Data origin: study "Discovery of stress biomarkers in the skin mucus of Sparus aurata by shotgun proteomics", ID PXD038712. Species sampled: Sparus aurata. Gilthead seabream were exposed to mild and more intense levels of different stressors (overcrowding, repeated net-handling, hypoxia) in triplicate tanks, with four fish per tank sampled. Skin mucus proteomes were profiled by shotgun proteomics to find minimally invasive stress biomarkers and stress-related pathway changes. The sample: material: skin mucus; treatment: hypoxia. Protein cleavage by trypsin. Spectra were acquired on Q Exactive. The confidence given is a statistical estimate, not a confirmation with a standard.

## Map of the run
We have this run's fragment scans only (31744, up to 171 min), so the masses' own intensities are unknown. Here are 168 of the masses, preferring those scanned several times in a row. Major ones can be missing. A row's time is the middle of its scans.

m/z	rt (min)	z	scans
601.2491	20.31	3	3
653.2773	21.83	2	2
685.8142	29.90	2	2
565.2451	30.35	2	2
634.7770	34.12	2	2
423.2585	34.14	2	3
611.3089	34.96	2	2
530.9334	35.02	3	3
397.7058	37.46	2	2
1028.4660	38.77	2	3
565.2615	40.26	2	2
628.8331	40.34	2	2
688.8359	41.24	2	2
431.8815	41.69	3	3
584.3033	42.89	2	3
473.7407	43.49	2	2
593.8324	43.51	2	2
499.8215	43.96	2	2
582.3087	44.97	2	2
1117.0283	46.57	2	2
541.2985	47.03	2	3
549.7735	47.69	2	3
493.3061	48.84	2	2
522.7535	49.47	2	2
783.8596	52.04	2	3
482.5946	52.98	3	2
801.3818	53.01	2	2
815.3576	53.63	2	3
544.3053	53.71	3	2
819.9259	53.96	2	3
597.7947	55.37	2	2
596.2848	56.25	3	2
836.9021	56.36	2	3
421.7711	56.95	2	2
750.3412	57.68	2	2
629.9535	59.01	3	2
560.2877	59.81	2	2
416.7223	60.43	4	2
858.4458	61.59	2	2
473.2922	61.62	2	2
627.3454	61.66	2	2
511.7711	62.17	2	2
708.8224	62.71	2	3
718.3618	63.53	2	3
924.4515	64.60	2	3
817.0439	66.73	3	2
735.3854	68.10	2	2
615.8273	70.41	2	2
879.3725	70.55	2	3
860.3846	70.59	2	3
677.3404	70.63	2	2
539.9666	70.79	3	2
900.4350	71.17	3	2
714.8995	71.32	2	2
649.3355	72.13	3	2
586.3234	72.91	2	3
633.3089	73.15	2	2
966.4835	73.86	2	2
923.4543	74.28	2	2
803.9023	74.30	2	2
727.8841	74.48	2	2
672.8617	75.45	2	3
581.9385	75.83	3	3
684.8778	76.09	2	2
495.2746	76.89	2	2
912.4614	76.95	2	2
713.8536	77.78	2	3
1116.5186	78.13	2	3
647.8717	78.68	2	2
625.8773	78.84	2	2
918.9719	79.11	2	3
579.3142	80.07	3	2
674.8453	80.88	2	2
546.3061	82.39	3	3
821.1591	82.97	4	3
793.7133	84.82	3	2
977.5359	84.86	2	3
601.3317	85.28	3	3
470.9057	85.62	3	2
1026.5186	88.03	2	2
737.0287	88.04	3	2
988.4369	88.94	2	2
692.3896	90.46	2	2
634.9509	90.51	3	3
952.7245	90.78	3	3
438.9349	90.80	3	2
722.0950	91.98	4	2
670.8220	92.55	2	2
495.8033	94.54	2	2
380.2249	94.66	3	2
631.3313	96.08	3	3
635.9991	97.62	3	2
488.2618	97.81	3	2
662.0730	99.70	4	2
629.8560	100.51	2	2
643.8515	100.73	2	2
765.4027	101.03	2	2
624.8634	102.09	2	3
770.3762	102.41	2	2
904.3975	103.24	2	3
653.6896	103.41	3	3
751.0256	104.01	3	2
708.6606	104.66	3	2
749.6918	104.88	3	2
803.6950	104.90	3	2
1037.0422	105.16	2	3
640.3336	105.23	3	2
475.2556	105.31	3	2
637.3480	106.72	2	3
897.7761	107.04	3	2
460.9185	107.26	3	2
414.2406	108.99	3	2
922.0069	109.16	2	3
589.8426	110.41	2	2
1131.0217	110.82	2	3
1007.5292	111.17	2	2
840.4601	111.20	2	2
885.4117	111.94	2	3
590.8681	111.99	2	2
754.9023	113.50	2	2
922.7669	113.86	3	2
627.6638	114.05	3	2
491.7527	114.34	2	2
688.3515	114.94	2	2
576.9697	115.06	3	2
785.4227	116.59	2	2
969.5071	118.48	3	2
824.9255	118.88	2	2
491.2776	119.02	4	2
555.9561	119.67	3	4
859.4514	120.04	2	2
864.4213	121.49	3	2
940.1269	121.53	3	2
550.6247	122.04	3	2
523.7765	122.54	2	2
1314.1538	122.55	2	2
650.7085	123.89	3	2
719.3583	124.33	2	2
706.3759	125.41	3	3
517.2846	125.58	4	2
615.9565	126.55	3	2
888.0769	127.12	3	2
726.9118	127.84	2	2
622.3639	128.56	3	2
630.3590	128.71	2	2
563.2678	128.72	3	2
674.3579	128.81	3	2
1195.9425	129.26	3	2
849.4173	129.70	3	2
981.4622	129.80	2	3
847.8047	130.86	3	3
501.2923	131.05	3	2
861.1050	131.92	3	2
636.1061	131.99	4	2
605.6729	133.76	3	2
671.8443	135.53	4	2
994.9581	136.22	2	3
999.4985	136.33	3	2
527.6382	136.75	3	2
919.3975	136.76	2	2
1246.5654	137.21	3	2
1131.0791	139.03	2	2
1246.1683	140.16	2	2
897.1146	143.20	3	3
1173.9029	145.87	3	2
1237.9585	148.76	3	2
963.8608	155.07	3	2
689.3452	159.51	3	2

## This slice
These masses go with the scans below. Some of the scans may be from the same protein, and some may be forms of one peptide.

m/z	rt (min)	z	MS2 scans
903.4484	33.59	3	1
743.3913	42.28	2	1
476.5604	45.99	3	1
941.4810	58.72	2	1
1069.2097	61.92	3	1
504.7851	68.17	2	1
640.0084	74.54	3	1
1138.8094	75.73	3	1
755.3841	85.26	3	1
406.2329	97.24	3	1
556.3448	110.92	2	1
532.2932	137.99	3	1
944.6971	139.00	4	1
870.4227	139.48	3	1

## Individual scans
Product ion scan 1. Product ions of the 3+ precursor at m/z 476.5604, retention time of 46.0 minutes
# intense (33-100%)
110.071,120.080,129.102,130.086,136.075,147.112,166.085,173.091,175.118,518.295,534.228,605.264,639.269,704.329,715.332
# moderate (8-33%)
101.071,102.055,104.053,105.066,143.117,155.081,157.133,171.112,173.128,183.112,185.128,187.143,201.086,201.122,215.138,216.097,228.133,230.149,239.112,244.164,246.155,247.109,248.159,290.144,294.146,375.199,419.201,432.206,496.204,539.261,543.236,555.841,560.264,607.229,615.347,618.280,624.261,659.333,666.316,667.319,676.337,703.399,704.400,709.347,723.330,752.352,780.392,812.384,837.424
Best hit: unassigned

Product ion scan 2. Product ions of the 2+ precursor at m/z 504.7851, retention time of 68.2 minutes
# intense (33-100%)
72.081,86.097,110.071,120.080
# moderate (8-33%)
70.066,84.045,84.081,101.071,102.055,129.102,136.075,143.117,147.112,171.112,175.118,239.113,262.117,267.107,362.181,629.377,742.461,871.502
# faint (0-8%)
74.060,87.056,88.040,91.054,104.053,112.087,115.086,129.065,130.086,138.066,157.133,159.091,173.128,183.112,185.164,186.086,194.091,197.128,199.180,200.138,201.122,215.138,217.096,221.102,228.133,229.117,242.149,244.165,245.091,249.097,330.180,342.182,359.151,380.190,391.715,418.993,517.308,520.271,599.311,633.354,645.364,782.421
Best hit: HELPMLIR
Match probability: 95%
Protein: Uridine 5'-monophosphate synthase (UMPS, A0A671V2M7)
Peak assignments:
70.07 immonium P
84.05 immonium E-18
86.10 immonium L/I
102.06 immonium E
104.05 immonium M
110.07 immonium H
112.09 immonium R-17
175.12 y1
239.11 a2
249.10 b2-18
267.11 b2
342.18 int. LPM
362.18 b3-18
380.19 b3
629.38 y5
742.46 y6
871.50 y7

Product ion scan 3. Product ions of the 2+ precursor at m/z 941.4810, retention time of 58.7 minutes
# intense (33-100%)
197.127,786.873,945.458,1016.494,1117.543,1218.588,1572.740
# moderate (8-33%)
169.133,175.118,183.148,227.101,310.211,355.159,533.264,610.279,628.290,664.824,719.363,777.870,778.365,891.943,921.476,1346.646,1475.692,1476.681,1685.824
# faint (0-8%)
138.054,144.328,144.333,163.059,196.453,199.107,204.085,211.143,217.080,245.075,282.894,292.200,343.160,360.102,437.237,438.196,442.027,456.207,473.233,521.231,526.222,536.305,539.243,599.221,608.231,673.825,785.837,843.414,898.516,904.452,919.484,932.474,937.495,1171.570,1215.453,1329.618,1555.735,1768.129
Best hit: VPLPEQTTAPESVQTER
Match probability: 99%
Protein: Formin-like protein 13 (LOC115585609, A0A671U026)
Peak assignments:
169.13 a2
175.12 y1
183.15 int. PL-28
197.13 b2
199.11 int. PE-28
211.14 int. PL
217.08 int. ES
227.10 int. PE
292.20 b3-18
310.21 b3
355.16 int. PEQ
437.24 int. PLPE
456.21 int. PEQT
473.23 y8^2
533.26 y4
536.31 b5
628.29 int. PEQTTA
664.82 y12-18^2
673.83 y12^2
719.36 y6
777.87 y14-18^2
778.37 y14-17^2
786.87 y14^2
843.41 y15^2
891.94 y16^2
919.48 b9-18
932.47 prec-18^2
937.50 b9
945.46 y8
1016.49 y9
1117.54 y10
1218.59 y11
1329.62 y12-17
1346.65 y12
1475.69 y13
1572.74 y14
1685.82 y15

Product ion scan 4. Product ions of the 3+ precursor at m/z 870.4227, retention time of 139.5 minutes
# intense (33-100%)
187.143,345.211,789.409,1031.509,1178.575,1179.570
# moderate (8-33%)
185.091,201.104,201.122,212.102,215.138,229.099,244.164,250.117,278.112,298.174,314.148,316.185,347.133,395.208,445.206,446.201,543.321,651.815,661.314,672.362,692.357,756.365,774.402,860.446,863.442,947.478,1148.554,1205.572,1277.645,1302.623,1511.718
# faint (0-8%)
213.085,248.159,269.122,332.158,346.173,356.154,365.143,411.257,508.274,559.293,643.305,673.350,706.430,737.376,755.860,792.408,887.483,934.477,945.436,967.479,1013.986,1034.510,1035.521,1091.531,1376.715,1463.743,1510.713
Best hit: TLTLTDFLAEDSPGGGSSAPPSYPTK
Match probability: 99%
Protein: Eukaryotic translation initiation factor 4B (EIF4B, A0A671XHA2)
Peak assignments:
185.09 int. SP
187.14 a2
212.10 int. PGG
215.14 b2
248.16 y2
269.12 int. PGGG
298.17 b3-18
316.19 b3
345.21 y3
356.15 int. PGGGS
395.21 y7^2
411.26 b4-18
445.21 int. PPSY
508.27 y4
643.31 y14-17^2
651.82 y14^2
692.36 y6
774.40 b7-18
789.41 y7
792.41 b7
860.45 y8
887.48 b8-18
947.48 y9
1034.51 y10
1035.52 y10 M+1
1091.53 y11
1148.55 y12
1205.57 y13
1302.62 y14

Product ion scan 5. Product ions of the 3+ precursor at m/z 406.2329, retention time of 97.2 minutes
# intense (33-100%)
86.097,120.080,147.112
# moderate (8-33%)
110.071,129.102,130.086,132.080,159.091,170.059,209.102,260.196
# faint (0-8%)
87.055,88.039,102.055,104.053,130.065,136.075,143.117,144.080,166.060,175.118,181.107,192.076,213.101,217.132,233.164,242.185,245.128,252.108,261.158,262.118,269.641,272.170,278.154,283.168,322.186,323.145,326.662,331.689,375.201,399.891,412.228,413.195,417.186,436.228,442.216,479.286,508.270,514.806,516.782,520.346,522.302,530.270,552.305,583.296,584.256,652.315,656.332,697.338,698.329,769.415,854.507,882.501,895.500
Best hit: IAHNFNIFLK
Match probability: 99%
Protein: Formin-like protein 13 (LOC115585609, A0A671U026)
Peak assignments:
86.10 immonium L/I
87.06 immonium N
110.07 immonium H
120.08 immonium F
129.10 y1-18
130.09 y1-17
147.11 y1
181.11 int. AH-28
209.10 int. AH
233.16 int. IF-28
242.19 y2-18
252.11 int. HN
260.20 y2
261.16 int. IF
262.12 int. NF
322.19 b3
323.15 int. AHN
375.20 int. FNI
436.23 b4
508.27 y8-17^2
516.78 y8^2
520.35 y4
552.31 y9^2
583.30 b5
697.34 b6
895.50 y7

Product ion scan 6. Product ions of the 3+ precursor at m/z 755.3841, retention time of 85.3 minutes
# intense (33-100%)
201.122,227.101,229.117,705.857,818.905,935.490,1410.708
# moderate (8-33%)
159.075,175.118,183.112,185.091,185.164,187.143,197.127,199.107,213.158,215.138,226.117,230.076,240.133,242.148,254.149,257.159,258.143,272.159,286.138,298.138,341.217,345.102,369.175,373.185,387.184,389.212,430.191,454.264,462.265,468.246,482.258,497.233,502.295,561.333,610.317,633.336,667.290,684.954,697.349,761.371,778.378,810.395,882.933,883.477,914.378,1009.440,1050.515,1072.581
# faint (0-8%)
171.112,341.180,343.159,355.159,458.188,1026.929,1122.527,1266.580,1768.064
Best hit: DLGTLGAPEPSNTQHIMLNQK
Match probability: 99%
Protein: Formin-like protein 13 (LOC115585609, A0A671U026)
Peak assignments:
159.08 int. GT
171.11 int. LG
185.09 int. PS
187.14 int. TL-28
197.13 int. TL-18
199.11 int. PE-28
201.12 a2
215.14 int. TL
226.12 int. GAP
227.10 int. PE
229.12 b2
242.15 int. LGA
254.15 int. LGT-18
257.16 y2-18
258.14 a3
272.16 int. LGT
286.14 b3
298.14 int. APE
355.16 int. GAPE
369.18 b4-18
387.18 b4
389.21 y3
482.26 b5-18
502.30 y4
610.32 b7-18
633.34 y5
697.35 y12-17^2
705.86 y12^2
761.37 y13-18^2
810.40 y14-17^2
818.91 y14^2
882.93 y16^2
883.48 y7
1050.52 b20-18^2
1410.71 y12
Likely interfering peptide: GGDDLDPNYVLSSR/2 at m/z 754.36, with y1 175.12, b3 230.08, b4 345.10, b5 458.19, y4 462.27, y5 561.33, y8 935.49

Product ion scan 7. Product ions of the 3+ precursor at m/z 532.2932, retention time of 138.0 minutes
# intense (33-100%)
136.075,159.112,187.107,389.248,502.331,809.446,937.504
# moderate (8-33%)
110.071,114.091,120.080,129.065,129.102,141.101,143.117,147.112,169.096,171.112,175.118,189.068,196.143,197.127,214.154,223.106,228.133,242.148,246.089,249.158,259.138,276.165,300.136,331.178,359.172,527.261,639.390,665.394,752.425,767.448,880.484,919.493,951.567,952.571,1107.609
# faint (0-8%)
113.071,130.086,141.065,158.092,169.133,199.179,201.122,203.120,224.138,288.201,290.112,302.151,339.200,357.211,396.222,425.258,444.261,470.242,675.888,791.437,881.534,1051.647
Best hit: SVIGMGIGAGSYILTR
Match probability: 99%
Protein: N-myc downstream regulated 1a (NDRG1, A0A671YEM3)
Peak assignments:
129.07 int. GA
136.08 immonium Y
143.12 int. IG-28
158.09 y1-17
159.11 a2
169.10 b2-18
171.11 int. IG
175.12 y1
187.11 b2
189.07 int. GM
228.13 int. GIG
242.15 int. IGA
246.09 int. GMG
259.14 y2-17
276.17 y2
302.15 int. IGM
339.20 b4-18
357.21 b4
359.17 int. IGMG
389.25 y3
396.22 y7-18^2
470.24 b5-18
502.33 y4
527.26 b6-18
665.39 y5
752.43 y6
791.44 y7-18
809.45 y7
880.48 y8
919.49 y9-18
937.50 y9
1107.61 y11

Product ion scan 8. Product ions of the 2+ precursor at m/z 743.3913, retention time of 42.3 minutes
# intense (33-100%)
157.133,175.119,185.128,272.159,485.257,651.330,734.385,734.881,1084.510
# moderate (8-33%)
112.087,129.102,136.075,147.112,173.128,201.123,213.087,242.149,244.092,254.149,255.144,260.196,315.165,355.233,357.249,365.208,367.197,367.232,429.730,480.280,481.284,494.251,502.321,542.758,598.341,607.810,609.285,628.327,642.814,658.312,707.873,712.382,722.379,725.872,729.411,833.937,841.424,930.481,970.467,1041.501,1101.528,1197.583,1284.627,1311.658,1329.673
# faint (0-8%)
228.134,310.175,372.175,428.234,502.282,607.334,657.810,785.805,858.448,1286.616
Best hit: ALSLNEENLGNRR
Match probability: 99%
Protein: Eukaryotic translation initiation factor 4B (EIF4B, A0A671XHA2)
Peak assignments:
112.09 immonium R-17
157.13 a2
173.13 int. LS-28
175.12 y1
185.13 b2
201.12 int. LS
228.13 int. LN
244.09 int. NE
254.15 b3-18
272.16 b3
315.17 int. SLN
365.21 y6^2
367.23 b4-18
428.23 y3-17
429.73 y7^2
485.26 y4-17
494.25 y8^2
502.28 y4
542.76 y9-17^2
598.34 y5-17
607.81 y10^2
628.33 b6
642.81 y11-17^2
651.33 y11^2
707.87 y12^2
712.38 y6-17
729.41 y6
734.39 prec-18^2
734.88 prec-17^2
841.42 y7-17
858.45 y7
970.47 y8-17
1084.51 y9-17
1101.53 y9
1197.58 y10-17
1284.63 y11-17
1311.66 b12

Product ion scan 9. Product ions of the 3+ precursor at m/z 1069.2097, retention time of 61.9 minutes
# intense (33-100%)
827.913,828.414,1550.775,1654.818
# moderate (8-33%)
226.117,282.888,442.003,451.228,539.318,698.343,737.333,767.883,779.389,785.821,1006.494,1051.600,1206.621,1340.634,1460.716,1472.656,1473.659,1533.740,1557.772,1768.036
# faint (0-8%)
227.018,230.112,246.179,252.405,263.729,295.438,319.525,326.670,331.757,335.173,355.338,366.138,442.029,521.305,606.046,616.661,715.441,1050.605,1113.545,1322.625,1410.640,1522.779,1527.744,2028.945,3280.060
Best hit: KPADANTPSTQQTPLPPPSSQTQLTQEDVK at M+1
Match probability: 60%
Protein: Protein phosphatase 1 regulatory subunit 37 (PPP1R37, A0A671W347), if the peptide is right
Peak assignments:
246.18 y2
698.34 b7
779.39 y14^2
827.91 y15^2
828.41 y15^2 M+1
1322.63 b13-18
1340.63 b13
1460.72 y13
1522.78 a15
1533.74 b15-17
1550.78 b15
1557.77 y14
1654.82 y15

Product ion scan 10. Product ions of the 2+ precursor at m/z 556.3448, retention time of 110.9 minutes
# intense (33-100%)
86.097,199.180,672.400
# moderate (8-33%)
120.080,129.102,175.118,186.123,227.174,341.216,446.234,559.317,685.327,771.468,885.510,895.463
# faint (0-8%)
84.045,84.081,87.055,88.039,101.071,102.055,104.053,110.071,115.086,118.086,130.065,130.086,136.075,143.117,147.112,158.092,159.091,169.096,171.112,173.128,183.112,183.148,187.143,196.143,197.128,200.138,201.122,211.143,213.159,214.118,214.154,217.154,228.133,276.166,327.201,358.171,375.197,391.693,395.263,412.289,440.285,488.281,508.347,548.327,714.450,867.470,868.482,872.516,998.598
Best hit: LLNVLLAAER
Match probability: 99%
Protein: Uridine 5'-monophosphate synthase (UMPS, A0A671V2M7)
Peak assignments:
84.05 immonium E-18
86.10 immonium L/I
87.06 immonium N
102.06 immonium E
158.09 y1-17
175.12 y1
186.12 int. NV-28
199.18 a2
200.14 int. LN-28
213.16 int. VL
214.12 int. NV
227.17 b2
228.13 int. LN
327.20 int. LNV
341.22 b3
358.17 y3-17
375.20 y3
412.29 a4
440.29 b4
446.23 y4
559.32 y5
672.40 y6
771.47 y7
868.48 y8-17
885.51 y8
998.60 y9

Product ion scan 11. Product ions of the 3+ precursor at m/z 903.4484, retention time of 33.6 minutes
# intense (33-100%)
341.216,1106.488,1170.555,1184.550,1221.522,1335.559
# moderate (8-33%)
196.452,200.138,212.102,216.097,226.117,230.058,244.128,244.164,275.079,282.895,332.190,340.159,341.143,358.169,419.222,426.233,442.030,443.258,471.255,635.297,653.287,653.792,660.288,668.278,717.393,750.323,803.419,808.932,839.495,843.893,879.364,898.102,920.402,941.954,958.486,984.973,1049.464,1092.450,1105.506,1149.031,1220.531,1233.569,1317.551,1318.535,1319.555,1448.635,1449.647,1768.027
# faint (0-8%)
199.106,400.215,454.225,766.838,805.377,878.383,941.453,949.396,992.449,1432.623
Best hit: RSAASTGSSDGDGRPPVSPVSPSGSAPPK
Match probability: 90%
Protein: Eukaryotic translation initiation factor 4B (EIF4B, A0A671XHA2)
Peak assignments:
216.10 int. GSA
244.16 y2
341.22 y3
653.29 b14^2
653.79 b14^2 M+1
805.38 b9
808.93 y17^2
920.40 b10
941.45 b20^2
941.95 b20^2 M+1
984.97 b21^2
1092.45 b12
1105.51 b24^2
1149.03 b25^2
1184.55 b26^2

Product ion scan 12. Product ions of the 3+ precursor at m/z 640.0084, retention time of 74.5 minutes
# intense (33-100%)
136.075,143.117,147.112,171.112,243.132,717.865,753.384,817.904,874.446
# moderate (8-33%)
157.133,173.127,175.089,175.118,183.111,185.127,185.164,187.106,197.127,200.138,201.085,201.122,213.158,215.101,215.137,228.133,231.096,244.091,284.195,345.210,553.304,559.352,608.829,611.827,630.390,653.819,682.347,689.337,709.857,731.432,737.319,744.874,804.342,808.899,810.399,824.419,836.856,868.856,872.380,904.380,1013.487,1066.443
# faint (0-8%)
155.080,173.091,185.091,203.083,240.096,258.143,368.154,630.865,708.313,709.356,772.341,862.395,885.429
Best hit: GILEAPDRLEAAESYRK
Match probability: 99%
Protein: Uridine 5'-monophosphate synthase (UMPS, A0A671V2M7)
Peak assignments:
136.08 immonium Y
143.12 a2
147.11 y1
171.11 b2
173.09 int. EA-28
201.09 int. EA
215.14 int. LE-28
243.13 int. LE
284.20 b3
553.30 y4
611.83 y10^2
682.35 y5
709.36 y12-17^2
709.86 y12-17^2 M+1
717.87 y12^2
744.87 y13-17^2
753.38 y6
808.90 y14-18^2
817.90 y14^2
824.42 y7
874.45 y15^2

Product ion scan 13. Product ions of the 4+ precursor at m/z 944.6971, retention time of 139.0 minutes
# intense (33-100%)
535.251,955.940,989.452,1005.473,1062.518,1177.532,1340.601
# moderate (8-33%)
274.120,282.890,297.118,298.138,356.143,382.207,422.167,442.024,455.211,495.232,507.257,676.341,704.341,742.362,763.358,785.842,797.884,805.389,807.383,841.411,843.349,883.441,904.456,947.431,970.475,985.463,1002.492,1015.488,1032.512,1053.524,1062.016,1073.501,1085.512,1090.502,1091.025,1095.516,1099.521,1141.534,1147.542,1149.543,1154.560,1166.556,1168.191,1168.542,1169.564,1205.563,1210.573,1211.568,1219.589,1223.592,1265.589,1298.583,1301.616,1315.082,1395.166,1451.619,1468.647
Best hit: KPEFIHMSPGVQMQAGGDVLGQQYSTPEEVLC[Carbamidomethyl]DK
Match probability: 99%
Protein: Uridine 5'-monophosphate synthase (UMPS, A0A671V2M7)
Peak assignments:
274.12 int. LC[Carbamidomethyl]
356.14 int. PEE
382.21 int. PGVQ
422.17 y3
455.21 int. PEEV
495.23 y8^2
535.25 y4
676.34 b12^2
763.36 y6
841.41 b15^2
883.44 b7
947.43 b18-17^2
955.94 b18^2
970.48 b8
989.45 y8
1005.47 b19^2
1062.02 b20^2
1062.52 b20^2 M+1
1090.50 y9
1147.54 y21^2
1154.56 b22^2
1177.53 y10
1340.60 y11
1451.62 y12-17
1468.65 y12

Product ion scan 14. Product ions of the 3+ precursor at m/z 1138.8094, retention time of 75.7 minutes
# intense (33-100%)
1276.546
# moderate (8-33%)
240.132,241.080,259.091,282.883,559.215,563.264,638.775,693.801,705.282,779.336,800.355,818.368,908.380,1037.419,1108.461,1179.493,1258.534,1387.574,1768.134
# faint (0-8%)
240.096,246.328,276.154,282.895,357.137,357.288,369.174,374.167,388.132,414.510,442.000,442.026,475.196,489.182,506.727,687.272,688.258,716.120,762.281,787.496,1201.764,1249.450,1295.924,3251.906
Best hit: QSASMAEIATEDGTTEEEEQPAAEESEGTEEK at M+1
Match probability: 85%
Protein: Protein phosphatase 1 regulatory subunit 37 (PPP1R37, A0A671W347)
Peak assignments:
240.13 int. PAA
241.08 int. EE-18
259.09 int. EE
276.15 y2
357.14 b4-17
369.17 int. PAAE
374.17 b4
388.13 int. EEE
489.18 int. TEEE
559.22 b6-17
563.26 y5
638.78 y12^2
687.27 b7-18
688.26 b7-17
693.80 y13-18^2
705.28 b7
779.34 y7
800.36 b8-18
818.37 b8
908.38 y8
1037.42 y9
1108.46 y10
1179.49 y11
1258.53 y12-18
1276.55 y12
1387.57 y13-17

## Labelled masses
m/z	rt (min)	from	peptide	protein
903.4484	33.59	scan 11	RSAASTGSSDGDGRPPVSPVSPSGSAPPK	EIF4B
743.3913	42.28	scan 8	ALSLNEENLGNRR	EIF4B
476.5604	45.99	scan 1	unknown	-
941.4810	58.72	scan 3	VPLPEQTTAPESVQTER	Formin-like protein 13 (A0A671U026)
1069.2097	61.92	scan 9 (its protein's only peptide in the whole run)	KPADANTPSTQQTPLPPPSSQTQLTQEDVK at M+1 (uncertain)	PPP1R37, if the peptide is right (rests on one peptide)
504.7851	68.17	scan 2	HELPMLIR	UMPS
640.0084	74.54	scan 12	GILEAPDRLEAAESYRK	UMPS
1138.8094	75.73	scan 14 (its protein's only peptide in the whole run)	QSASMAEIATEDGTTEEEEQPAAEESEGTEEK at M+1	PPP1R37 (rests on one peptide)
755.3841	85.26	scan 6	DLGTLGAPEPSNTQHIMLNQK	Formin-like protein 13 (A0A671U026)
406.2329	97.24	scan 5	IAHNFNIFLK	Formin-like protein 13 (A0A671U026)
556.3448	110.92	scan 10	LLNVLLAAER	UMPS
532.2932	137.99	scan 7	SVIGMGIGAGSYILTR	NDRG1
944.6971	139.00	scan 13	KPEFIHMSPGVQMQAGGDVLGQQYSTPEEVLC[Carbamidomethyl]DK	UMPS
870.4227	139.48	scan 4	TLTLTDFLAEDSPGGGSSAPPSYPTK	EIF4B

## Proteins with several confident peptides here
- Scans 2, 10, 12 and 13: 4 peptides of Uridine 5'-monophosphate synthase (UMPS, A0A671V2M7). These scans cover residues 87-94, 177-186, 417-450 and 460-476 of its 491 residues.
- Scans 3, 5 and 6: 3 peptides of Formin-like protein 13 (LOC115585609, A0A671U026). These scans cover residues 270-286 and 497-527 of its 818 residues.
- Scans 4, 8 and 11: 3 peptides of Eukaryotic translation initiation factor 4B (EIF4B, A0A671XHA2). These scans cover residues 14-39, 155-167 and 512-540 of its 647 residues.